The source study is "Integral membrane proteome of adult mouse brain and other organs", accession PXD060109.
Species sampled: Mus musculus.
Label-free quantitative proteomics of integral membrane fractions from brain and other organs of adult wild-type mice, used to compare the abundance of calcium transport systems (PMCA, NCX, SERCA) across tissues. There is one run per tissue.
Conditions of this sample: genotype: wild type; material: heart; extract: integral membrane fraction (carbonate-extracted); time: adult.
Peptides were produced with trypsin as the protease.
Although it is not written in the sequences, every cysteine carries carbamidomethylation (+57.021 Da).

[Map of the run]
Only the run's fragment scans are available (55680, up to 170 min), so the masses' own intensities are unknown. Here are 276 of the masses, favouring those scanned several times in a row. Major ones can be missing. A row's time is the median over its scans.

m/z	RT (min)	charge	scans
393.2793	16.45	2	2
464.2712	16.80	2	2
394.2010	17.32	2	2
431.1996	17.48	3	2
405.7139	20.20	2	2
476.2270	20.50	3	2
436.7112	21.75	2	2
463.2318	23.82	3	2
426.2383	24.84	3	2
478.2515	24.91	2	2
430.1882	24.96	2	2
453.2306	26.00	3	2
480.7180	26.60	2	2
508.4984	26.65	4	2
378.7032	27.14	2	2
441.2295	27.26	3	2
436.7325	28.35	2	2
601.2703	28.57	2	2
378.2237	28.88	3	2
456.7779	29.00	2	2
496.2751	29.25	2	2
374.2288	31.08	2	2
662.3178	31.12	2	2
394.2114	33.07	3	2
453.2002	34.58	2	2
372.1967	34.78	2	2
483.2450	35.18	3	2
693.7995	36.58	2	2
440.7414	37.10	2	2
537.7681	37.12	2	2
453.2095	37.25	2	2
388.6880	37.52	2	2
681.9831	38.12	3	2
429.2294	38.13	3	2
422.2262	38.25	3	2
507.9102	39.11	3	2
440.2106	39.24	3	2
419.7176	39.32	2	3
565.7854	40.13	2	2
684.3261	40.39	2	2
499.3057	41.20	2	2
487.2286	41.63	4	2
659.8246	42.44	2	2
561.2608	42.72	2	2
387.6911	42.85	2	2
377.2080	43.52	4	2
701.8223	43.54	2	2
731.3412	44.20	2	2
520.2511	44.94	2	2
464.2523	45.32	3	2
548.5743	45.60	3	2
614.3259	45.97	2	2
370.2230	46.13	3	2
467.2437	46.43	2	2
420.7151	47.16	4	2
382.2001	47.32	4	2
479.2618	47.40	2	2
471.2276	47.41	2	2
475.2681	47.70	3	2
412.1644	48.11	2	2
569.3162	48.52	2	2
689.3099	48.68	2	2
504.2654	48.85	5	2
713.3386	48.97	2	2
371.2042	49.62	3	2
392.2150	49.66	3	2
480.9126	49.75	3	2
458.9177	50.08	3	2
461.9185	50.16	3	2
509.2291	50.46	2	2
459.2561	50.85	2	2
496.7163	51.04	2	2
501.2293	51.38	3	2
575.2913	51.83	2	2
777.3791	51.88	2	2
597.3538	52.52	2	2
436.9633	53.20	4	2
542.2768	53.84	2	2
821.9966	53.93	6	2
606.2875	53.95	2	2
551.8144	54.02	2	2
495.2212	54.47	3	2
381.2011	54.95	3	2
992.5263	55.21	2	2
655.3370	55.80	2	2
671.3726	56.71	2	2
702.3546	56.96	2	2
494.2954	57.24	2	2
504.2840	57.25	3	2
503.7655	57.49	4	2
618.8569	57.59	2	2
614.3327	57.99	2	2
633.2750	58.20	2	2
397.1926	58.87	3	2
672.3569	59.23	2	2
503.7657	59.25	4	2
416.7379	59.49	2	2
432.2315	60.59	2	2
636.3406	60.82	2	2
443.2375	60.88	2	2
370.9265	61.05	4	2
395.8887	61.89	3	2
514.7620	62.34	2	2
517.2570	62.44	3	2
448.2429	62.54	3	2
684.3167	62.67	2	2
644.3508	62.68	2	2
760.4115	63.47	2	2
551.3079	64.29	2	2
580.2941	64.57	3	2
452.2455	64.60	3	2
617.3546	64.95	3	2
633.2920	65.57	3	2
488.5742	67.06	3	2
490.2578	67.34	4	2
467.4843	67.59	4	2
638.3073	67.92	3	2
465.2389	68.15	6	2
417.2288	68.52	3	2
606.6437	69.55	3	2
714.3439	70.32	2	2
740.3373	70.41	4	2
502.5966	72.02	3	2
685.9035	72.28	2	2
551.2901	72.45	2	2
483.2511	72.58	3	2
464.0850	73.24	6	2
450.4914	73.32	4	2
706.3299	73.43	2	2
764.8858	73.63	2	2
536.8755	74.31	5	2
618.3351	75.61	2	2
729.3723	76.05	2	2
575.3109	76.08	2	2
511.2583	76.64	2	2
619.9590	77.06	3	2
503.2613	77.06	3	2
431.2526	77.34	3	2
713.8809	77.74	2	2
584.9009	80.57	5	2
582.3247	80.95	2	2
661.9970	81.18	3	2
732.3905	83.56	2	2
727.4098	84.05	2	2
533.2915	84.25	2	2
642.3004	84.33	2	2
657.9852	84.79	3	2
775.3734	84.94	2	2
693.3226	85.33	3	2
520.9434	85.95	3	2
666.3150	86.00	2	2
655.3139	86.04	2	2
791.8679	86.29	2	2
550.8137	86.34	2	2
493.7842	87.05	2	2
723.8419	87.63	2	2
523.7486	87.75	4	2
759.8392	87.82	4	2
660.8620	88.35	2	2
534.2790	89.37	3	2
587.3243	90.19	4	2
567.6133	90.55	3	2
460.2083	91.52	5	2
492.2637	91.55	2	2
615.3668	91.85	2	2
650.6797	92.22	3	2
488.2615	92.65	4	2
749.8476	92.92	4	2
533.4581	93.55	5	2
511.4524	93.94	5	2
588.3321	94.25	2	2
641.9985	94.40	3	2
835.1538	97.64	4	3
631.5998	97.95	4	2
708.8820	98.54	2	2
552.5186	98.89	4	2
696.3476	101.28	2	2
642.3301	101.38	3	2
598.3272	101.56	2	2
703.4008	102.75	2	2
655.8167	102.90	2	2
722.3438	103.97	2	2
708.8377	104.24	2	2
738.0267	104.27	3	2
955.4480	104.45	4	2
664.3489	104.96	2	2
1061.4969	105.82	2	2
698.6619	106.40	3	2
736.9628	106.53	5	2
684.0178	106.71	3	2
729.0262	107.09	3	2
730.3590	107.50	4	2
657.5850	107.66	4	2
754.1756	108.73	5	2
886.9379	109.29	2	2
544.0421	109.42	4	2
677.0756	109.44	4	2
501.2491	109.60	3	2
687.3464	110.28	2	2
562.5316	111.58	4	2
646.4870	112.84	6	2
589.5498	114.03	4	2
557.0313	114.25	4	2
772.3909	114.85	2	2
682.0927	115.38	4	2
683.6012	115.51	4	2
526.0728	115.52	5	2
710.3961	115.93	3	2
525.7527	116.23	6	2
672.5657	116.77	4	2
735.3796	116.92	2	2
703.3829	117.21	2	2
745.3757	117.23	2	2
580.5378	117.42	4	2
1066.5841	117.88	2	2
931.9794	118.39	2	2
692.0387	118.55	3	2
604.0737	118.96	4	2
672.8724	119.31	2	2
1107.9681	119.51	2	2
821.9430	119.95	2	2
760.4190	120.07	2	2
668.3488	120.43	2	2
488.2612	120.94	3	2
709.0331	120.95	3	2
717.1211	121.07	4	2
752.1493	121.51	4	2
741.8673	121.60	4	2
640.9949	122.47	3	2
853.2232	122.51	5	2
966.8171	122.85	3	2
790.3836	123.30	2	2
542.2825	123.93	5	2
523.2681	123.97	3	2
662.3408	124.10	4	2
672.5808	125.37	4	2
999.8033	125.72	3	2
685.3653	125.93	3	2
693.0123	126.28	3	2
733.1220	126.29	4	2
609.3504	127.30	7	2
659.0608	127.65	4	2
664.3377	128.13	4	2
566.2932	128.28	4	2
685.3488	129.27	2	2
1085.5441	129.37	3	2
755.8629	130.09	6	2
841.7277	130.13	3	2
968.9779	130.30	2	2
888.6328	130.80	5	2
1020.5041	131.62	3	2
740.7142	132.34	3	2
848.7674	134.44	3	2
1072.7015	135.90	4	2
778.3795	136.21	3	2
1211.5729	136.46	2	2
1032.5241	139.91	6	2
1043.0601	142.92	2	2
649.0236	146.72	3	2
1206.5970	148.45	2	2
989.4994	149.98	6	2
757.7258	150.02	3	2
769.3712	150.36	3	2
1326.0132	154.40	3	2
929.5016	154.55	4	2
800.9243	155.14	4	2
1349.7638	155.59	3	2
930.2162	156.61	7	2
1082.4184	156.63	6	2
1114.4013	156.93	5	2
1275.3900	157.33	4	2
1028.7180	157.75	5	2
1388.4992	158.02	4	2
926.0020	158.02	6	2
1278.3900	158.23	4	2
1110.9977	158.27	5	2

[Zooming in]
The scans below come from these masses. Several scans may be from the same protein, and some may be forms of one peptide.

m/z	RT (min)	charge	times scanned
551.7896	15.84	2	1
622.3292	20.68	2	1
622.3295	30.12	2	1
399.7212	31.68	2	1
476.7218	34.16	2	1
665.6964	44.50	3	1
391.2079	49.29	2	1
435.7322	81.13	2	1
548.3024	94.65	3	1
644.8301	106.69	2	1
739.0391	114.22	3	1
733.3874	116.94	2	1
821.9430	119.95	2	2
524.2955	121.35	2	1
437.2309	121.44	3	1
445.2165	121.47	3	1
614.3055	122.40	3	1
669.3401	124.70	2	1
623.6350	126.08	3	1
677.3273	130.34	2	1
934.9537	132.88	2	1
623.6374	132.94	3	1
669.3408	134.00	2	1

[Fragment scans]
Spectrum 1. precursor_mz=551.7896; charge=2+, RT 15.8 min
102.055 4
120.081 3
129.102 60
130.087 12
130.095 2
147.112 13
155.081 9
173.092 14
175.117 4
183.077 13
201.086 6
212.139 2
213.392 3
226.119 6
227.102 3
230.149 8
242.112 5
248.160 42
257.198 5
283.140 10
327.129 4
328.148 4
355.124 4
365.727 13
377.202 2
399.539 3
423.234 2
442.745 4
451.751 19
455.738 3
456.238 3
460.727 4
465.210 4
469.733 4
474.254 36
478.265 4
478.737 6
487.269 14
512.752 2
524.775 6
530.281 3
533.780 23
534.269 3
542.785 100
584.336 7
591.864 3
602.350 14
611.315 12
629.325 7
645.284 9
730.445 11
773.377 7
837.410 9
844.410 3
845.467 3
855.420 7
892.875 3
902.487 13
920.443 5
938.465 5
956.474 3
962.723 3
Peak identities: 147.112 y1 +K; 248.160 y2 +T; 377.202 y3 +E; 474.254 y4 +P; 602.350 y5 +K; 730.445 y6 +K; 365.727 y6++; 845.467 y7 +D; 423.234 y7++; 902.487 y8 +G; 451.751 y8++; 487.269 y9++ +A; 201.086 b2 +EA; 629.325 b6; 855.420 b8 +PE; 956.474 b9 +T; 478.737 b9++; 129.102 y1-H2O; 130.087 y1-NH3; 230.149 y2-H2O; 456.238 y4-H2O; 584.336 y5-H2O; 442.745 y8-H2O++; 478.265 y9-H2O++; 183.077 b2-H2O; 355.124 b4-H2O; 242.112 b5-H2O++; 611.315 b6-H2O; 837.410 b8-H2O; 938.465 b9-H2O; 469.733 b9-H2O++; 102.055 a1; 173.092 a2; 542.785 precursor-H2O++; 227.102 int. PE; 257.198 int. KK; 328.148 int. PET
Peptide call: EAGDKKPETK, probability 99%
Source protein: NADH dehydrogenase [ubiquinone] iron-sulfur protein 3, mitochondrial (Ndufs3, Q9DCT2)

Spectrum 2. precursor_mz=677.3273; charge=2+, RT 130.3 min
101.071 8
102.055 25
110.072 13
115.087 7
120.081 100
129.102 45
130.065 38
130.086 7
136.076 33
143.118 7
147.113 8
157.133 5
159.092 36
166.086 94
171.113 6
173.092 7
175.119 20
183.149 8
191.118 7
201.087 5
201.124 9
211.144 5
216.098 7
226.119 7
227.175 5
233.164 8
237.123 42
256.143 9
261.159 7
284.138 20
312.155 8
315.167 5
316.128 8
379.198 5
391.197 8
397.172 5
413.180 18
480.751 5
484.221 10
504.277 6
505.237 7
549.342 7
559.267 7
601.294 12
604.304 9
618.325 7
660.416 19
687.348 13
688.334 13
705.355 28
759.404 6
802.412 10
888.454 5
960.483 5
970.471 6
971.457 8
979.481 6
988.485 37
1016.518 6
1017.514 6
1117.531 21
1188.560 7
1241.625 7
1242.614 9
Peak identities: 166.086 y1 +F; 237.123 y2 +A; 391.197 b3 +KFD; 504.277 b4 +L; 618.325 b5 +N; 705.355 b6 +S; 802.412 b7 +P; 988.485 b8 +W; 1117.531 b9 +E; 559.267 b9++; 1188.560 b10 +A; 601.294 b5-NH3; 687.348 b6-H2O; 688.334 b6-NH3; 970.471 b8-H2O; 971.457 b8-NH3; 173.092 int. EA-CO; 201.087 int. EA; 256.143 int. PW-CO; 284.138 int. PW; 315.167 int. LNS; 316.128 int. WE; 413.180 int. PWE; 484.221 int. PWEA; 102.055 immonium E; 120.081 immonium F; 159.092 immonium W
Peptide call: KFDLNSPWEAF, probability 99%
Source protein: NADH dehydrogenase [ubiquinone] iron-sulfur protein 3, mitochondrial (Ndufs3, Q9DCT2)

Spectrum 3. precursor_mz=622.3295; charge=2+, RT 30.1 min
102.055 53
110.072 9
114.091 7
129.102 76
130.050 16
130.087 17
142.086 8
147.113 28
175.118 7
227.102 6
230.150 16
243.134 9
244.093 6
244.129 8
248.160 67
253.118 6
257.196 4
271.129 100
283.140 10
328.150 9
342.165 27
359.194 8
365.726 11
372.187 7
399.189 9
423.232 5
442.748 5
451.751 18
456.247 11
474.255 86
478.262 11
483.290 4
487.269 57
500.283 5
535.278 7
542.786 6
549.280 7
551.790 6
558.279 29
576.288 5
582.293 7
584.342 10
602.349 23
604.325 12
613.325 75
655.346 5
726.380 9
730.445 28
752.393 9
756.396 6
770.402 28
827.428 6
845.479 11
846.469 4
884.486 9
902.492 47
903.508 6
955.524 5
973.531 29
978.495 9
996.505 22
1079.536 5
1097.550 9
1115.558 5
Relative to scan 1, this peptide measures about 141.08 Da heavier. Shared peaks include that scan's y4, y5, y6, y6++, y7, y8, y8++ and y9++. Shifted by that mass, divided by the ion's charge: scan 1's b2 to 342.165 (b3 here), b6 to 770.402 (b7 here), b8 to 996.505 (b9 here), b9 to 1097.550 (b10 here), b9++ to 549.280 (b10++ here).
Peak identities: 147.113 y1 +K; 248.160 y2 +T; 474.255 y4 +PE; 602.349 y5 +K; 730.445 y6 +K; 365.726 y6++; 845.479 y7 +D; 902.492 y8 +G; 451.751 y8++; 973.531 y9 +A; 487.269 y9++; 551.790 y10++ +E; 142.086 b1 +(fo)-L; 271.129 b2 +E; 342.165 b3 +A; 399.189 b4 +G; 770.402 b7 +DKK; 996.505 b9 +PE; 1097.550 b10 +T; 549.280 b10++; 129.102 y1-H2O; 130.087 y1-NH3; 230.150 y2-H2O; 359.194 y3-H2O; 456.247 y4-H2O; 584.342 y5-H2O; 884.486 y8-H2O; 442.748 y8-H2O++; 955.524 y9-H2O; 478.262 y9-H2O++; 542.786 y10-H2O++; 253.118 b2-H2O; 752.393 b7-H2O; 978.495 b9-H2O; 1079.536 b10-H2O; 114.091 a1; 243.134 a2; 613.325 precursor-H2O++; 227.102 int. PE; 244.093 int. AGD; 244.129 int. DK; 257.196 int. KK; 328.150 int. PET; 372.187 int. AGDK; 483.290 int. KKPE; 102.055 immonium E
Peptide call: (fo)-LEAGDKKPETK, probability 90%
Source protein: NADH dehydrogenase [ubiquinone] iron-sulfur protein 3, mitochondrial (Ndufs3, Q9DCT2)

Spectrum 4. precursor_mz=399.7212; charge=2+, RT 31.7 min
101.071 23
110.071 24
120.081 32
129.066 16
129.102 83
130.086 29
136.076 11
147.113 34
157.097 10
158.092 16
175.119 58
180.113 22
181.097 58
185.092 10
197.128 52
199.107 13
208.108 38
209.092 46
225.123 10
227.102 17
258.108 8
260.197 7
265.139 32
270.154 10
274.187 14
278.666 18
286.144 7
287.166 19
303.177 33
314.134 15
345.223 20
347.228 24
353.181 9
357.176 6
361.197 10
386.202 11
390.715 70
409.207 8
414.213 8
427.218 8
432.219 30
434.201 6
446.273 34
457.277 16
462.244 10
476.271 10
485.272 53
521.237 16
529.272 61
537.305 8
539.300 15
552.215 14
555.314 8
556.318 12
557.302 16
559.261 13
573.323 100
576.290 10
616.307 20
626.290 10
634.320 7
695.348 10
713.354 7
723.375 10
Peak identities: 147.113 y1 +K; 260.197 y2 +L; 347.228 y3 +S; 476.271 y4 +E; 573.323 y5 +P; 287.166 y5++; 129.102 y1-H2O; 130.086 y1-NH3; 555.314 y5-H2O; 208.108 b2-H2O; 209.092 b2-NH3; 434.201 b4-H2O; 521.237 b5-H2O; 634.320 b6-H2O; 101.071 a1; 390.715 precursor-H2O++; 314.134 int. PES; 427.218 int. PESL
Peptide call: QPPESLK, probability 99%
Source protein: NADH dehydrogenase [ubiquinone] iron-sulfur protein 3, mitochondrial (Ndufs3, Q9DCT2)

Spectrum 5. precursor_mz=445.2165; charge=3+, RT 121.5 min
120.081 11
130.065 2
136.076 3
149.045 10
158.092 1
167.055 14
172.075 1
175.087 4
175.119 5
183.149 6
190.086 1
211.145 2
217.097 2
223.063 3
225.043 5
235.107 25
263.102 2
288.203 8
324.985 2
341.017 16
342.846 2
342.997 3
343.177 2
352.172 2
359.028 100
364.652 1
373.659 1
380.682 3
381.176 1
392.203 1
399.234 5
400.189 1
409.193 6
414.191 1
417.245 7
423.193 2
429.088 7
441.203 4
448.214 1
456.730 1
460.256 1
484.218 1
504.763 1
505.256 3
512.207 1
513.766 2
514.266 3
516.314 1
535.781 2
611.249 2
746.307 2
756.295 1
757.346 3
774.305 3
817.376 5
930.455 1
Peak identities: 175.119 y1 +R; 288.203 y2 +L; 441.203 y3 +E(al); 352.172 y5++ +YV; 380.682 y6++ +G; 263.102 b2 +DF; 158.092 y1-NH3; 423.193 y3-H2O; 235.107 a2; 120.081 immonium F; 136.076 immonium Y
Peptide call: DFPLTGYVELR, carrying an aluminium ion in place of three protons (+23.958 Da) at an undetermined site, probability 75%
Source protein: NADH dehydrogenase [ubiquinone] iron-sulfur protein 3, mitochondrial (Ndufs3, Q9DCT2), if the peptide is right

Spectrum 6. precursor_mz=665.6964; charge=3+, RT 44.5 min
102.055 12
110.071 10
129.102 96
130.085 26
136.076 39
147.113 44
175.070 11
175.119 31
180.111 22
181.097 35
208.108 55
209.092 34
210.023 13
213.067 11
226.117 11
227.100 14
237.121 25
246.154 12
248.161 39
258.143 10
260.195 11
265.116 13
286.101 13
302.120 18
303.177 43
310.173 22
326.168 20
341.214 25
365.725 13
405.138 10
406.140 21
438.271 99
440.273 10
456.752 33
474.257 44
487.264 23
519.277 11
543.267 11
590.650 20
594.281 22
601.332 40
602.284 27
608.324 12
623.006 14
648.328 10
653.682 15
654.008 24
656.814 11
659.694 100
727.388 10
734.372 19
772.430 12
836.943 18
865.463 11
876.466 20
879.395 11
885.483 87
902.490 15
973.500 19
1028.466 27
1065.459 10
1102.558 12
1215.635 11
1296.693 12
Relative to scan 1, the neutral mass is about 892.50 Da heavier. The peaks in common include that scan's y1, y2, y4, y6++, y8 and y9++.
Peak identities: 147.113 y1 +K; 248.161 y2 +T; 474.257 y4 +PE; 365.725 y6++ +KK; 902.490 y8 +GD; 487.264 y9++ +A; 1102.558 y10 +E; 1215.635 y11 +L; 608.324 y11++; 772.430 y14++ +SLK; 836.943 y15++ +E; 885.483 y16++ +P; 623.006 y17+++ +P; 226.117 b2 +QP; 129.102 y1-H2O; 130.085 y1-NH3; 543.267 y10-NH3++; 208.108 b2-H2O; 209.092 b2-NH3; 876.466 b8-NH3; 865.463 b16-H2O++; 659.694 precursor-H2O+++; 102.055 immonium E
Peptide call: QPPESLKLEAGDKKPETK, probability 99%
Source protein: NADH dehydrogenase [ubiquinone] iron-sulfur protein 3, mitochondrial (Ndufs3, Q9DCT2)

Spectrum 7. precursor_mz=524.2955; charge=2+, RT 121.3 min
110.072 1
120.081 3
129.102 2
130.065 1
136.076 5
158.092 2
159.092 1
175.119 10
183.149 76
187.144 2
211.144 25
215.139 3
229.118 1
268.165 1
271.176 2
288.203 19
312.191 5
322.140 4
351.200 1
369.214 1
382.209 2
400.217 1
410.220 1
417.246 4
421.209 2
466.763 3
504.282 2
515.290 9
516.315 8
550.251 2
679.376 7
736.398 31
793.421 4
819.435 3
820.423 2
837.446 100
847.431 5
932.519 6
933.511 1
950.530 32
Peak identities: 175.119 y1 +R; 288.203 y2 +L; 417.246 y3 +E; 516.315 y4 +V; 679.376 y5 +Y; 736.398 y6 +G; 837.446 y7 +T; 950.530 y8 +L; 211.144 b2 +PL; 312.191 b3 +T; 369.214 b4 +G; 158.092 y1-NH3; 271.176 y2-NH3; 400.217 y3-NH3; 819.435 y7-H2O; 820.423 y7-NH3; 410.220 y7-H2O++; 932.519 y8-H2O; 933.511 y8-NH3; 466.763 y8-H2O++; 351.200 b4-H2O; 183.149 a2; 515.290 precursor-H2O++; 187.144 int. LT-CO; 215.139 int. LT; 229.118 int. VE; 322.140 int. TGY; 421.209 int. TGYV; 136.076 immonium Y
Peptide call: PLTGYVELR, probability 99%
Source protein: NADH dehydrogenase [ubiquinone] iron-sulfur protein 3, mitochondrial (Ndufs3, Q9DCT2)

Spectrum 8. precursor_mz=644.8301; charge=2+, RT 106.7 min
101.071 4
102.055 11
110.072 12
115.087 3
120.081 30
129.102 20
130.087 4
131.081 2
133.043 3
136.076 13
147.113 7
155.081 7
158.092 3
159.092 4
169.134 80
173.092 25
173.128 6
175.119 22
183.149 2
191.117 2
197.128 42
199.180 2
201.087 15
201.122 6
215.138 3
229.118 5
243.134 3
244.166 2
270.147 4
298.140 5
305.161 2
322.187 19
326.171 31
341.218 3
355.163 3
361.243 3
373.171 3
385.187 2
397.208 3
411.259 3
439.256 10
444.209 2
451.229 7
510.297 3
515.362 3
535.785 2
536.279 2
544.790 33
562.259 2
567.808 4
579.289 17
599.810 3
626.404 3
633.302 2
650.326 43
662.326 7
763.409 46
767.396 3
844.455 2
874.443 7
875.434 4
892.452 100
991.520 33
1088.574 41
Peak identities: 175.119 y1 +R; 322.187 y2 +F; 451.229 y3 +E; 579.289 y4 +Q; 650.326 y5 +A; 763.409 y6 +L; 892.452 y7 +E; 991.520 y8 +V; 1088.574 y9 +P; 544.790 y9++; 201.087 b2 +AE; 298.140 b3 +P; 397.208 b4 +V; 158.092 y1-NH3; 305.161 y2-NH3; 562.259 y4-NH3; 633.302 y5-NH3; 874.443 y7-H2O; 535.785 y9-H2O++; 536.279 y9-NH3++; 173.092 a2; 270.147 a3; 169.134 int. PV-CO; 197.128 int. PV; 201.122 int. VE-CO; 215.138 int. EL-CO; 229.118 int. VE; 243.134 int. EL; 326.171 int. EPV; 439.256 int. PVEL; 101.071 immonium Q; 102.055 immonium E; 120.081 immonium F
Peptide call: AEPVELAQEFR, probability 99%
Source protein: NADH dehydrogenase [ubiquinone] iron-sulfur protein 3, mitochondrial (Ndufs3, Q9DCT2)

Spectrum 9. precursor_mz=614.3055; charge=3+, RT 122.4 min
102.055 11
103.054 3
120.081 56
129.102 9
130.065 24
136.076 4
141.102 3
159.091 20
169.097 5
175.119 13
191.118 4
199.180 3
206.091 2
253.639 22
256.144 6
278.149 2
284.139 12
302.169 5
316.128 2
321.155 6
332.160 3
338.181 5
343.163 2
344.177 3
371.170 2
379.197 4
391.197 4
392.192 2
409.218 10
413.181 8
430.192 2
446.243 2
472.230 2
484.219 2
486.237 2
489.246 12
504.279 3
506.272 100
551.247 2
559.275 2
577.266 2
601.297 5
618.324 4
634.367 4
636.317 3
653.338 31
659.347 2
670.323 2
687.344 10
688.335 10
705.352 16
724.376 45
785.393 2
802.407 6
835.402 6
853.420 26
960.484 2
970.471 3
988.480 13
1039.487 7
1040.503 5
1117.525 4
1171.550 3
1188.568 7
Against scan 2, this peptide measures about 487.25 Da heavier. Recurring here: scan 2's b4, b5, b6, b7, b8, b9, b9++ and b10. Moved by the same mass: scan 2's y1 to 653.338 (y5 here), y2 to 724.376 (y6 here).
Peak identities: 175.119 y1 +R; 338.181 y2 +Y; 409.218 y3 +A; 506.272 y4 +P; 253.639 y4++; 653.338 y5 +F; 724.376 y6 +A; 853.420 y7 +E; 1039.487 y8 +W; 391.197 b3 +KFD; 504.279 b4 +L; 618.324 b5 +N; 705.352 b6 +S; 802.407 b7 +P; 988.480 b8 +W; 1117.525 b9 +E; 559.275 b9++; 1188.568 b10 +A; 321.155 y2-NH3; 392.192 y3-NH3; 489.246 y4-NH3; 636.317 y5-NH3; 835.402 y7-H2O; 601.297 b5-NH3; 687.344 b6-H2O; 688.335 b6-NH3; 344.177 b6-H2O++; 970.471 b8-H2O; 486.237 b8-NH3++; 1171.550 b10-NH3; 141.102 int. PA-CO; 169.097 int. PA; 256.144 int. PW-CO; 284.139 int. PW; 316.128 int. WE; 332.160 int. PAY; 343.163 int. DLN; 371.170 int. SPW; 413.181 int. PWE; 430.192 int. DLNS; 484.219 int. PWEA; 102.055 immonium E; 120.081 immonium F; 136.076 immonium Y; 159.091 immonium W
Peptide call: KFDLNSPWEAFPAYR, probability 99%
Source protein: NADH dehydrogenase [ubiquinone] iron-sulfur protein 3, mitochondrial (Ndufs3, Q9DCT2)

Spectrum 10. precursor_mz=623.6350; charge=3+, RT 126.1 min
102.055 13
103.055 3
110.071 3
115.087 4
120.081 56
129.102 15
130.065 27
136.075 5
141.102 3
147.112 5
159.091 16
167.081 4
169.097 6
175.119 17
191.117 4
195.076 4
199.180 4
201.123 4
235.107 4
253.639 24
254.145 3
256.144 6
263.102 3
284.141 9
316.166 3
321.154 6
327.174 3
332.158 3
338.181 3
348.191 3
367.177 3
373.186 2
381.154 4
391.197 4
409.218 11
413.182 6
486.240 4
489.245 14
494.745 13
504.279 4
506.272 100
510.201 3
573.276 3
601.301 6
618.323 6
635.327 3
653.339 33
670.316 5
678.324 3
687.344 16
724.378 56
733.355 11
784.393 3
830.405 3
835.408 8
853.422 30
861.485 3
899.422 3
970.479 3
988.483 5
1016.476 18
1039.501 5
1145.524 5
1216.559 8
Relative to scan 9, the neutral mass is about 27.99 Da heavier. The peaks in common include that scan's y2, y3, y4, y4++, y5, y6, y7 and y8. Moved by the same mass: scan 9's b6 to 733.355, b7 to 830.405, b8 to 1016.476, b9 to 1145.524, b10 to 1216.559.
Peak identities: 175.119 y1 +R; 338.181 y2 +Y; 409.218 y3 +A; 506.272 y4 +P; 253.639 y4++; 653.339 y5 +F; 327.174 y5++; 724.378 y6 +A; 853.422 y7 +E; 1039.501 y8 +W; 391.197 b3 +KFD; 504.279 b4 +L; 618.323 b5 +N; 733.355 b6 +S(fo); 367.177 b6++; 830.405 b7 +P; 1016.476 b8 +W; 1145.524 b9 +E; 1216.559 b10 +A; 321.154 y2-NH3; 489.245 y4-NH3; 835.408 y7-H2O; 373.186 b3-H2O; 601.301 b5-NH3; 988.483 a8; 141.102 int. PA-CO; 169.097 int. PA; 235.107 int. AY; 256.144 int. PW-CO; 263.102 int. FD; 284.141 int. PW; 316.166 int. AFP; 332.158 int. PAY; 413.182 int. PWE; 102.055 immonium E; 120.081 immonium F; 136.075 immonium Y; 159.091 immonium W
Peptide call: KFDLNS(fo)PWEAFPAYR, probability 90%
Source protein: NADH dehydrogenase [ubiquinone] iron-sulfur protein 3, mitochondrial (Ndufs3, Q9DCT2)

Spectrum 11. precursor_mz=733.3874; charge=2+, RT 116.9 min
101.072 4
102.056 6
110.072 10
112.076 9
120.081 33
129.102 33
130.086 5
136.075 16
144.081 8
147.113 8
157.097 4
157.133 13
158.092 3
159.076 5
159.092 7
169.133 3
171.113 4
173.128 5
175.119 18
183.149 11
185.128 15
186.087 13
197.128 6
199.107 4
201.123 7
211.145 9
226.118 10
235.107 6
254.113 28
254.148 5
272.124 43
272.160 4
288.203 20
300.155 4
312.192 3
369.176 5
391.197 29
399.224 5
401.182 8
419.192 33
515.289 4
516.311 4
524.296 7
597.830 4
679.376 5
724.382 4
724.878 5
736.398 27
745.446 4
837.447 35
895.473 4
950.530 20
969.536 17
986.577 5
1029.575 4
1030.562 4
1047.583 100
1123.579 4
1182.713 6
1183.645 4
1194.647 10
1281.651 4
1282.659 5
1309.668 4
Compared with scan 7, this peptide measures about 418.18 Da heavier. The peaks in common include that scan's y1, y2, y4, y5, y6, y7 and y8.
Peak identities: 175.119 y1 +R; 288.203 y2 +L; 516.311 y4 +VE; 679.376 y5 +Y; 736.398 y6 +G; 837.447 y7 +T; 950.530 y8 +L; 1047.583 y9 +P; 524.296 y9++; 1194.647 y10 +F; 597.830 y10++; 1309.668 y11 +D; 157.097 b1 +(fo)-K; 272.124 b2 +D; 419.192 b3 +F; 158.092 y1-NH3; 1029.575 y9-H2O; 1030.562 y9-NH3; 515.289 y9-H2O++; 254.113 b2-H2O; 401.182 b3-H2O; 129.102 a1; 391.197 a3; 724.382 precursor-H2O++; 724.878 precursor-NH3++; 159.076 int. TG; 183.149 int. PL-CO; 211.145 int. PL; 254.148 int. LTG-H2O; 272.160 int. LTG; 312.192 int. PLT; 102.056 immonium E; 120.081 immonium F; 136.075 immonium Y
Peptide call: (fo)-KDFPLTGYVELR, probability 60% or K(fo)DFPLTGYVELR, probability 30%
These differ only in where the modification sits.
Source protein: NADH dehydrogenase [ubiquinone] iron-sulfur protein 3, mitochondrial (Ndufs3, Q9DCT2)

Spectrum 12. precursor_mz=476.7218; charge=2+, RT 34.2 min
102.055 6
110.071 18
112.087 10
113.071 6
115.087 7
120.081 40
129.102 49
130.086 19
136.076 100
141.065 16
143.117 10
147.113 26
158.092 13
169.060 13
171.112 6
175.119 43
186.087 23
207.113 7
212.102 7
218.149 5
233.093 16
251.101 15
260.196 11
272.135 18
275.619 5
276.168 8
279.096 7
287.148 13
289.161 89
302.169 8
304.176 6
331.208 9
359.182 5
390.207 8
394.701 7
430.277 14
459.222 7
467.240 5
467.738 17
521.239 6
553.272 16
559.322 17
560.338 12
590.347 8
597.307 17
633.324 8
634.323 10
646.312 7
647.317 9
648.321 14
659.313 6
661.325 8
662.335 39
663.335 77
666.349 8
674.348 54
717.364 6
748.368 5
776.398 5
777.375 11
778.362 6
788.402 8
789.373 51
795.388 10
Peak identities: 175.119 y1 +R; 331.208 y2 +K(fo); 430.277 y3 +V; 559.322 y4 +E; 674.348 y5 +D; 789.373 y6 +D; 279.096 b2 +YD; 158.092 y1-NH3; 251.101 a2; 102.055 immonium E; 112.087 immonium R-NH3; 136.076 immonium Y
Peptide call: YDDEVK(fo)R, probability 90%
Source protein: NADH dehydrogenase [ubiquinone] iron-sulfur protein 3, mitochondrial (Ndufs3, Q9DCT2)

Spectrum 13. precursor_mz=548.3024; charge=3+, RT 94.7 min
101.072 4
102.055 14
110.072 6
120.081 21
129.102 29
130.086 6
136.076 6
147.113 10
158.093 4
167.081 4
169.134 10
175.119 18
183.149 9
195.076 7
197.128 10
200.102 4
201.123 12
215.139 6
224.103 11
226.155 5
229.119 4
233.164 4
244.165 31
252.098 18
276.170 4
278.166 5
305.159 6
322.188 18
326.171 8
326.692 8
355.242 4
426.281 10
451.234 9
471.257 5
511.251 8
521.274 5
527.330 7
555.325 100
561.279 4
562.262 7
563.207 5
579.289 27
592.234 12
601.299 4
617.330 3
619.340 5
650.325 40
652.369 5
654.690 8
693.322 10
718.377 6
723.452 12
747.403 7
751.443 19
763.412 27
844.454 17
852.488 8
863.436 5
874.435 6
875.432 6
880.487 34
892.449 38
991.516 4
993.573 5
Against scan 8, this peptide measures about 354.24 Da heavier. The peaks in common include that scan's y1, y2, y3, y4, y5, y6, y7 and y8. Moved by the same mass: that scan's b2 to 555.325 (b5 here), b3 to 652.369 (b6 here), b4 to 751.443 (b7 here).
Peak identities: 175.119 y1 +R; 322.188 y2 +F; 451.234 y3 +E; 579.289 y4 +Q; 650.325 y5 +A; 763.412 y6 +L; 892.449 y7 +E; 991.516 y8 +V; 355.242 b3 +RVV; 426.281 b4 +A; 555.325 b5 +E; 278.166 b5++; 652.369 b6 +P; 326.692 b6++; 751.443 b7 +V; 880.487 b8 +E; 993.573 b9 +L; 158.093 y1-NH3; 305.159 y2-NH3; 561.279 y4-H2O; 562.262 y4-NH3; 874.435 y7-H2O; 875.432 y7-NH3; 120.081 b2-NH3++; 527.330 a5; 723.452 a7; 852.488 a8; 169.134 int. PV-CO; 197.128 int. PV; 200.102 int. AQ; 201.123 int. VE-CO; 229.119 int. VE; 326.171 int. EPV; 101.072 immonium Q; 102.055 immonium E
Peptide call: RVVAEPVELAQEFR, probability 99%
Source protein: NADH dehydrogenase [ubiquinone] iron-sulfur protein 3, mitochondrial (Ndufs3, Q9DCT2)

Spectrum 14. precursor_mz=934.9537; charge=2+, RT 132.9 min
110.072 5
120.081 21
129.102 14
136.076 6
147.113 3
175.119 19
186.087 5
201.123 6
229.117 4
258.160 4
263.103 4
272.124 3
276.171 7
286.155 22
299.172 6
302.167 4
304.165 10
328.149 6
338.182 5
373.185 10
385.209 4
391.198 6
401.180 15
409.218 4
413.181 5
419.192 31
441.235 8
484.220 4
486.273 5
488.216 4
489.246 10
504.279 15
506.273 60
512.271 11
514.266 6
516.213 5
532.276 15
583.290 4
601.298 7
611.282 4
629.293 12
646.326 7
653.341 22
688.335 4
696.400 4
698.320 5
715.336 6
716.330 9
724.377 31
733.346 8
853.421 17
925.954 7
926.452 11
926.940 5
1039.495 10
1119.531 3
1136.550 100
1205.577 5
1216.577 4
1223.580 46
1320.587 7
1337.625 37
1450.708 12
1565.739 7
Same neutral mass as scan 10, in a different charge state, but 7 min later. A modification may sit on another residue here, which would move the fragments between the two sites. Shared peaks include scan 10's y1, y2, y3, y4, y5, y6, y7 and y8.
Peak identities: 175.119 y1 +R; 338.182 y2 +Y; 409.218 y3 +A; 506.273 y4 +P; 653.341 y5 +F; 724.377 y6 +A; 853.421 y7 +E; 1039.495 y8 +W; 1136.550 y9 +P; 1223.580 y10 +S; 1337.625 y11 +N; 1450.708 y12 +L; 1565.739 y13 +D; 304.165 b2 +(fo)-KF; 419.192 b3 +D; 532.276 b4 +L; 646.326 b5 +N; 733.346 b6 +S; 489.246 y4-NH3; 1119.531 y9-NH3; 1205.577 y10-H2O; 1320.587 y11-NH3; 286.155 b2-H2O; 401.180 b3-H2O; 514.266 b4-H2O; 629.293 b5-NH3; 715.336 b6-H2O; 716.330 b6-NH3; 129.102 a1; 276.171 a2; 391.198 a3; 504.279 a4; 925.954 precursor-H2O++; 201.123 int. DL-CO; 229.117 int. DL; 263.103 int. FD; 413.181 int. PWE; 484.220 int. PWEA; 120.081 immonium F; 136.076 immonium Y; 926.452 precursor-H2O++ isotope
Peptide call: (fo)-KFDLNSPWEAFPAYR, probability 65% or K(fo)FDLNSPWEAFPAYR, probability 20%
These differ only in where the modification sits.
Source protein: NADH dehydrogenase [ubiquinone] iron-sulfur protein 3, mitochondrial (Ndufs3, Q9DCT2)

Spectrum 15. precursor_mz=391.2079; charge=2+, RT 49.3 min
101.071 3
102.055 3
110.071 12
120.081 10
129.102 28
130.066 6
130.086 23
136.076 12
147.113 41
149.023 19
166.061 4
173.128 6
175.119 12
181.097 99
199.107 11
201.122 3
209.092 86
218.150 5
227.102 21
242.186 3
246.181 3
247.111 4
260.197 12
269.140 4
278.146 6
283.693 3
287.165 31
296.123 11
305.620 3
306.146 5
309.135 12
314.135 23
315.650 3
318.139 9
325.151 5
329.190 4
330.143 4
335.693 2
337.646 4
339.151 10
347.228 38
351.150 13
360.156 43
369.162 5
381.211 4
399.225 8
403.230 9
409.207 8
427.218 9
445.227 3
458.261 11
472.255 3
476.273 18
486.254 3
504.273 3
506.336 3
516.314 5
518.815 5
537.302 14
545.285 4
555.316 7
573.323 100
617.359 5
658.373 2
Relative to scan 4, this peptide measures about 17.03 Da lighter. The peaks in common include that scan's y1, y2, y3, y4, y5 and y5++.
Peak identities: 147.113 y1 +K; 260.197 y2 +L; 347.228 y3 +S; 476.273 y4 +E; 573.323 y5 +P; 287.165 y5++; 335.693 y6++ +P; 209.092 b2 +(pyro)-QP; 306.146 b3 +P; 129.102 y1-H2O; 130.086 y1-NH3; 242.186 y2-H2O; 458.261 y4-H2O; 555.316 y5-H2O; 181.097 a2; 173.128 int. SL-CO; 199.107 int. PE-CO; 201.122 int. SL; 227.102 int. PE; 296.123 int. PES-H2O; 314.135 int. PES; 427.218 int. PESL; 101.071 immonium Q; 102.055 immonium E
Peptide call: (pyro)-QPPESLK, probability 99%
Source protein: NADH dehydrogenase [ubiquinone] iron-sulfur protein 3, mitochondrial (Ndufs3, Q9DCT2)
Likely also present: M(ox)LRQILGQAK, 3+, precursor 391.90. Ions: 218.150 y2; 403.230 y4; 516.314 y5; 545.285 b4; 658.373 b5

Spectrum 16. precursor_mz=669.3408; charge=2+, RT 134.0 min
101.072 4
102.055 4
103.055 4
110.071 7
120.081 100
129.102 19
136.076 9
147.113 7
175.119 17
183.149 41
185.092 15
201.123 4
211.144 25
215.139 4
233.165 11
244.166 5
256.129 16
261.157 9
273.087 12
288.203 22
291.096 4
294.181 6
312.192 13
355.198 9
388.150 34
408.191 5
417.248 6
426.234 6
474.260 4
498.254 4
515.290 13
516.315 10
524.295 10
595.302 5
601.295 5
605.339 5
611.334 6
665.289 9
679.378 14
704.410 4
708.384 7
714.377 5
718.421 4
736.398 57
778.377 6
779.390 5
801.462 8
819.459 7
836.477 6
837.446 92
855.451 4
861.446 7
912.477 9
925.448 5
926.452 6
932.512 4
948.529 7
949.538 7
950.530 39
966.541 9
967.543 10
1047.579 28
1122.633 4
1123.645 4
Compared with scan 7, this peptide measures about 290.09 Da heavier. The peaks in common include that scan's y1, y2, y3, y4, y5, y6, y7 and y8.
Peak identities: 175.119 y1 +R; 288.203 y2 +L; 417.248 y3 +E; 516.315 y4 +V; 679.378 y5 +Y; 736.398 y6 +G; 837.446 y7 +T; 950.530 y8 +L; 1047.579 y9 +P; 524.295 y9++; 291.096 b2 +(fo)-DF; 388.150 b3 +P; 932.512 y8-H2O; 515.290 y9-H2O++; 273.087 b2-H2O; 183.149 int. PL-CO; 211.144 int. PL; 215.139 int. LT; 294.181 int. PLT-H2O; 312.192 int. PLT; 102.055 immonium E; 120.081 immonium F; 136.076 immonium Y
Peptide call: (fo)-DFPLTGYVELR, probability 85%
Source protein: NADH dehydrogenase [ubiquinone] iron-sulfur protein 3, mitochondrial (Ndufs3, Q9DCT2)

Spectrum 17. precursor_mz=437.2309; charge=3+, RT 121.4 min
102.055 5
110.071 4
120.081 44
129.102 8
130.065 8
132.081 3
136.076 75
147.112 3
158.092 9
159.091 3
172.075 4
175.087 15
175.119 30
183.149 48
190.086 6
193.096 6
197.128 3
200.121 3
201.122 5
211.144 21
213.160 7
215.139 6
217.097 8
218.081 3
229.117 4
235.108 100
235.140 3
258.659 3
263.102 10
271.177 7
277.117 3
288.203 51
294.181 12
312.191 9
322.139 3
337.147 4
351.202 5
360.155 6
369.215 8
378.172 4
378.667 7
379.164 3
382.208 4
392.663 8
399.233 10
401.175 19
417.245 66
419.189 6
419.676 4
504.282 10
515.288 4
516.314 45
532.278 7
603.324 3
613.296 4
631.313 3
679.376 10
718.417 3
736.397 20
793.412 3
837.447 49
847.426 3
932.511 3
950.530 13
Relative to scan 16, this peptide measures about 28.00 Da lighter. Shared peaks include scan 16's y1, y2, y3, y4, y5, y6, y7 and y8. Shifted by that mass: scan 16's b2 to 263.102, b3 to 360.155.
Peak identities: 175.119 y1 +R; 288.203 y2 +L; 417.245 y3 +E; 516.314 y4 +V; 258.659 y4++; 679.376 y5 +Y; 736.397 y6 +G; 837.447 y7 +T; 950.530 y8 +L; 263.102 b2 +DF; 360.155 b3 +P; 631.313 b6 +LTG; 158.092 y1-NH3; 271.177 y2-NH3; 399.233 y3-H2O; 200.121 y3-H2O++; 932.511 y8-H2O; 515.288 y9-H2O++; 613.296 b6-H2O; 235.108 a2; 183.149 int. PL-CO; 197.128 int. LT-H2O; 201.122 int. VE-CO; 211.144 int. PL; 215.139 int. LT; 229.117 int. VE; 294.181 int. PLT-H2O; 312.191 int. PLT; 322.139 int. TGY; 369.215 int. PLTG; 532.278 int. PLTGY; 102.055 immonium E; 120.081 immonium F; 136.076 immonium Y
Peptide call: DFPLTGYVELR, probability 99%
Source protein: NADH dehydrogenase [ubiquinone] iron-sulfur protein 3, mitochondrial (Ndufs3, Q9DCT2)

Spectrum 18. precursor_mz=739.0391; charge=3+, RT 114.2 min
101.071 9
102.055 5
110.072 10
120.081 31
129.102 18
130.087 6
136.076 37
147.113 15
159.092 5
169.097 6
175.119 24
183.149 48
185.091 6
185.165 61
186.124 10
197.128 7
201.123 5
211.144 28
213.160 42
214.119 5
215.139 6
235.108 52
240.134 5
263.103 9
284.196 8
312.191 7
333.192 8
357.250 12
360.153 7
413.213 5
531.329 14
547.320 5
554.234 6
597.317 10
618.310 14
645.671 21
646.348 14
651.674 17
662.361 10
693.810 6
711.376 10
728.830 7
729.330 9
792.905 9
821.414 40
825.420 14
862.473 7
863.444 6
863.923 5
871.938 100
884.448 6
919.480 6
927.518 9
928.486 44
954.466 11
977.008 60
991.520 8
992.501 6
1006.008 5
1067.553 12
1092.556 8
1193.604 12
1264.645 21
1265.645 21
Against scan 17, the neutral mass is about 905.42 Da heavier. Recurring here: scan 17's b2, b3 and y1. Moved by the same mass, divided by the ion's charge: scan 17's y4++ to 711.376 (y11++ here).
Peak identities: 175.119 y1 +R; 531.329 y4 +EVK; 646.348 y5 +D; 597.317 y9++; 711.376 y11++ +VE; 792.905 y12++ +Y; 821.414 y13++ +G; 871.938 y14++ +T; 928.486 y15++ +L; 977.008 y16++ +P; 651.674 y16+++; 263.103 b2 +DF; 360.153 b3 +P; 919.480 y15-H2O++; 235.108 a2; 183.149 int. PL-CO; 197.128 int. LT-H2O; 211.144 int. PL; 215.139 int. LT; 312.191 int. PLT; 102.055 immonium E; 120.081 immonium F; 136.076 immonium Y
Peptide call: DFPLTGYVELRYDDEVKR, probability 99%
Source protein: NADH dehydrogenase [ubiquinone] iron-sulfur protein 3, mitochondrial (Ndufs3, Q9DCT2)
Likely also present: IGLQLEYGGPYLR, 2+, precursor 739.90. Ions: 284.196 b3; 662.361 y6; 825.420 y7; 954.466 y8; 1067.553 y9

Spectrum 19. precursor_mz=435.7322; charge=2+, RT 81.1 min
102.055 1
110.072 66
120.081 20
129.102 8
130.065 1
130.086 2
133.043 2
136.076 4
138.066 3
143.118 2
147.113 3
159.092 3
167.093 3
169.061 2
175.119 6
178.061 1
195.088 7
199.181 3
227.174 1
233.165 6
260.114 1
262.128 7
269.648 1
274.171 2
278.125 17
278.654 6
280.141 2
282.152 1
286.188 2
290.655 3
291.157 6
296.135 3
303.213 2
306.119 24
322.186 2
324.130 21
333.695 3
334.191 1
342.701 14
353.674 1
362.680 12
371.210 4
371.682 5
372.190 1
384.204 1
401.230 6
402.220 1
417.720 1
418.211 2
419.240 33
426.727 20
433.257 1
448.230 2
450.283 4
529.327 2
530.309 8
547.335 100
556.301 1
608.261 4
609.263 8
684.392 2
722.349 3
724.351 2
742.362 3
Peak identities: 147.113 y1 +K; 303.213 y2 +R; 450.283 y3 +F; 547.335 y4 +P; 274.171 y4++; 684.392 y5 +H; 342.701 y5++; 371.210 y6++ +G; 324.130 b3 +EGH; 724.351 b6 +PFR; 362.680 b6++; 129.102 y1-H2O; 130.086 y1-NH3; 286.188 y2-NH3; 433.257 y3-NH3; 529.327 y4-H2O; 530.309 y4-NH3; 334.191 y5-NH3++; 169.061 b2-H2O; 306.119 b3-H2O; 353.674 b6-H2O++; 102.055 a1; 296.135 a3; 426.727 precursor-H2O++; 167.093 int. GH-CO; 195.088 int. GH; 401.230 int. PFR; 110.072 immonium H; 120.081 immonium F
Peptide call: EGHPFRK, probability 99%
Source protein: NADH dehydrogenase [ubiquinone] iron-sulfur protein 3, mitochondrial (Ndufs3, Q9DCT2)

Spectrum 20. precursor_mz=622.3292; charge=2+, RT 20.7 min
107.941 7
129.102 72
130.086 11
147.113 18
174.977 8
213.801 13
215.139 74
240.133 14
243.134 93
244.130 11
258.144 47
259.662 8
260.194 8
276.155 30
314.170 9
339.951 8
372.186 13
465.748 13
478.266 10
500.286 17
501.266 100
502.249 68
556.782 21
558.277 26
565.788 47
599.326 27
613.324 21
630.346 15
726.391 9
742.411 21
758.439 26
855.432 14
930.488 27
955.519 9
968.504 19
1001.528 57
Peak identities: 147.113 y1 +K; 276.155 y2 +T(fo); 502.249 y4 +PE; 630.346 y5 +K; 758.439 y6 +K; 930.488 y8 +GD; 465.748 y8++; 1001.528 y9 +A; 501.266 y9++; 565.788 y10++ +E; 243.134 b2 +LE; 314.170 b3 +A; 742.411 b7; 968.504 b9 +PE; 129.102 y1-H2O; 130.086 y1-NH3; 258.144 y2-H2O; 556.782 y10-H2O++; 215.139 a2; 613.324 precursor-H2O++; 244.130 int. DK; 372.186 int. AGDK
Peptide call: LEAGDKKPET(fo)K, probability 90%
Source protein: NADH dehydrogenase [ubiquinone] iron-sulfur protein 3, mitochondrial (Ndufs3, Q9DCT2)

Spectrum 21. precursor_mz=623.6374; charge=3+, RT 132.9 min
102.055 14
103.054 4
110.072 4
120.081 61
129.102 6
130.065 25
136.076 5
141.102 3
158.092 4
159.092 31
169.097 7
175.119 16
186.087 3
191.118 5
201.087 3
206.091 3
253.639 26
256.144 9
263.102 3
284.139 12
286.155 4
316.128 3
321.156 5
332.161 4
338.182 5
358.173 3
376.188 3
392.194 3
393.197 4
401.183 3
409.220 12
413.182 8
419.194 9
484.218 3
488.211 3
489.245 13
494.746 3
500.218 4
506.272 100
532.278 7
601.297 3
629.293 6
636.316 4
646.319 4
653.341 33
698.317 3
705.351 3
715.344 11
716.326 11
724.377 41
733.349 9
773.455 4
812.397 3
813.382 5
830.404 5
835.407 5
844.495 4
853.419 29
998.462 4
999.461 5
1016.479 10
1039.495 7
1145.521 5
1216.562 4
Same precursor as scan 10, but 7 min later. A modification may sit on another residue here, which would move the fragments between the two sites. Recurring here: scan 10's y2, y3, y4, y4++, y5, y6, y7 and y8.
Peak identities: 175.119 y1 +R; 338.182 y2 +Y; 409.220 y3 +A; 506.272 y4 +P; 253.639 y4++; 653.341 y5 +F; 724.377 y6 +A; 853.419 y7 +E; 1039.495 y8 +W; 419.194 b3 +(fo)-KFD; 532.278 b4 +L; 646.319 b5 +N; 733.349 b6 +S; 830.404 b7 +P; 1016.479 b8 +W; 1145.521 b9 +E; 1216.562 b10 +A; 158.092 y1-NH3; 321.156 y2-NH3; 392.194 y3-NH3; 489.245 y4-NH3; 636.316 y5-NH3; 835.407 y7-H2O; 286.155 b2-H2O; 401.183 b3-H2O; 629.293 b5-NH3; 715.344 b6-H2O; 716.326 b6-NH3; 358.173 b6-H2O++; 812.397 b7-H2O; 813.382 b7-NH3; 999.461 b8-NH3; 129.102 a1; 705.351 a6; 141.102 int. PA-CO; 169.097 int. PA; 201.087 int. EA; 256.144 int. PW-CO; 263.102 int. FD; 284.139 int. PW; 316.128 int. WE; 332.161 int. PAY; 376.188 int. FDL; 413.182 int. PWE; 484.218 int. PWEA; 102.055 immonium E; 120.081 immonium F; 136.076 immonium Y; 159.092 immonium W
Peptide call: (fo)-KFDLNSPWEAFPAYR, probability 80%
Source protein: NADH dehydrogenase [ubiquinone] iron-sulfur protein 3, mitochondrial (Ndufs3, Q9DCT2), if the peptide is right

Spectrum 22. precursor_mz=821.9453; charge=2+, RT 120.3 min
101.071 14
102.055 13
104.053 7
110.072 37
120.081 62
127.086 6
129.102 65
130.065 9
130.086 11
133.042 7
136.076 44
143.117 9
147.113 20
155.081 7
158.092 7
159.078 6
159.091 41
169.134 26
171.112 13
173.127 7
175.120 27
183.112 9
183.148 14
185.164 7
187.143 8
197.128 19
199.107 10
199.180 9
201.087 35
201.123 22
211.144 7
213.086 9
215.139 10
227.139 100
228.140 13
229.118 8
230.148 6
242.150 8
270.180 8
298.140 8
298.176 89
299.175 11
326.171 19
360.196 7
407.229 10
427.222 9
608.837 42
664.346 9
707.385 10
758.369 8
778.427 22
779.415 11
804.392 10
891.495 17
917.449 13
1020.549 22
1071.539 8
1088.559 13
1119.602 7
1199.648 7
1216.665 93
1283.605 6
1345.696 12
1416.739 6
Peak identities: 147.113 y1 +K; 707.385 y5; 778.427 y6 +A; 891.495 y7 +L; 1020.549 y8 +E; 1119.602 y9 +V; 1216.665 y10 +P; 608.837 y10++; 1345.696 y11 +E; 1416.739 y12 +A; 227.139 b2 +(fo)-VV; 298.176 b3 +A; 427.222 b4 +E; 129.102 y1-H2O; 130.086 y1-NH3; 1199.648 y10-NH3; 664.346 y11-H2O++; 270.180 a3; 143.117 int. VA-CO; 169.134 int. PV-CO; 171.112 int. VA; 197.128 int. PV; 201.087 int. AE; 201.123 int. VE-CO; 229.118 int. VE; 298.140 int. AEP; 326.171 int. EPV; 101.071 immonium Q; 102.055 immonium E; 120.081 immonium F
Peptide call: (fo)-VVAEPVELAQEFRK, probability 85%
Source protein: NADH dehydrogenase [ubiquinone] iron-sulfur protein 3, mitochondrial (Ndufs3, Q9DCT2)

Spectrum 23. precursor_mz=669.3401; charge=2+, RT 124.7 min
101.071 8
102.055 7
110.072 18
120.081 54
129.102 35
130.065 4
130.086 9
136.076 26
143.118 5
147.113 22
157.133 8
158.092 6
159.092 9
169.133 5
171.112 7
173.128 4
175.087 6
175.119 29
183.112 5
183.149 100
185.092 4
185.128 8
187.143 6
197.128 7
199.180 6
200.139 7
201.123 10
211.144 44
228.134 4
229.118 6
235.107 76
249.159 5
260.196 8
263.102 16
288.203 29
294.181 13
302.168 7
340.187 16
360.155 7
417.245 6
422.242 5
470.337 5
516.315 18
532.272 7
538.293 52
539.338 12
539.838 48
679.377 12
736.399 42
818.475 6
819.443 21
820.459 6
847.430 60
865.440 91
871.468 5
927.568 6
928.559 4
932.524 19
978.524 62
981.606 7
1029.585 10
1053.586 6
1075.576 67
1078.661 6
Same precursor as scan 16, but 9 min earlier. A modification may sit on another residue here, which would move the fragments between the two sites. The peaks in common include that scan's y1, y2, y3, y4, y5 and y6.
Peak identities: 175.119 y1 +R; 288.203 y2 +L; 417.245 y3 +E; 516.315 y4 +V; 679.377 y5 +Y; 736.399 y6 +G; 865.440 y7 +T(fo); 978.524 y8 +L; 1075.576 y9 +P; 538.293 y9++; 263.102 b2 +DF; 360.155 b3 +P; 158.092 y1-NH3; 847.430 y7-H2O; 235.107 a2; 183.149 int. PL-CO; 201.123 int. VE-CO; 211.144 int. PL; 229.118 int. VE; 340.187 int. PLT(fo); 102.055 immonium E; 120.081 immonium F; 136.076 immonium Y
Peptide call: DFPLT(fo)GYVELR, probability 90%
Source protein: NADH dehydrogenase [ubiquinone] iron-sulfur protein 3, mitochondrial (Ndufs3, Q9DCT2)

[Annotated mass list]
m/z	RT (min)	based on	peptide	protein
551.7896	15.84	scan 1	EAGDKKPETK	Ndufs3
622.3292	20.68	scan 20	LEAGDKKPET(fo)K	Ndufs3
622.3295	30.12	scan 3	(fo)-LEAGDKKPETK	Ndufs3
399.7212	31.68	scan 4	QPPESLK	Ndufs3
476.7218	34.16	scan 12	YDDEVK(fo)R	Ndufs3
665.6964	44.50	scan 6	QPPESLKLEAGDKKPETK	Ndufs3
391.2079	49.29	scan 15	(pyro)-QPPESLK	Ndufs3
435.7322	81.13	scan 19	EGHPFRK	Ndufs3
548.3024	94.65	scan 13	RVVAEPVELAQEFR	Ndufs3
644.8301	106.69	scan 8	AEPVELAQEFR	Ndufs3
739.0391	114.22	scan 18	DFPLTGYVELRYDDEVKR	Ndufs3
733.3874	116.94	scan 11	(fo)-KDFPLTGYVELR (site uncertain)	Ndufs3
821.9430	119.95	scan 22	(fo)-VVAEPVELAQEFRK	Ndufs3
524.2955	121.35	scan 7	PLTGYVELR	Ndufs3
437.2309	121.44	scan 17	DFPLTGYVELR	Ndufs3
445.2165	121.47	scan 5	DFPLTGYVELR + an aluminium ion in place of three protons (+23.958 Da) (site open) (uncertain)	Ndufs3, if the peptide is right
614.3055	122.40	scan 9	KFDLNSPWEAFPAYR	Ndufs3
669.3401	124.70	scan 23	DFPLT(fo)GYVELR	Ndufs3
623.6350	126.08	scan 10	KFDLNS(fo)PWEAFPAYR	Ndufs3
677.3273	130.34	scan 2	KFDLNSPWEAF	Ndufs3
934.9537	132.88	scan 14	(fo)-KFDLNSPWEAFPAYR (site uncertain)	Ndufs3
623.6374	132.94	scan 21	(fo)-KFDLNSPWEAFPAYR (uncertain)	Ndufs3, if the peptide is right
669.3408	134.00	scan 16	(fo)-DFPLTGYVELR	Ndufs3

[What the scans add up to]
- Scans 1, 2, 3, 4, 6, 7, 8, 9, 10, 11, 12, 13, 14, 15, 16, 17, 18, 19, 20, 22 and 23: 15 peptides of NADH dehydrogenase [ubiquinone] iron-sulfur protein 3, mitochondrial (Ndufs3, Q9DCT2). These scans cover residues 193-263 of its 263 residues. Scans 5 and 21 may belong here too.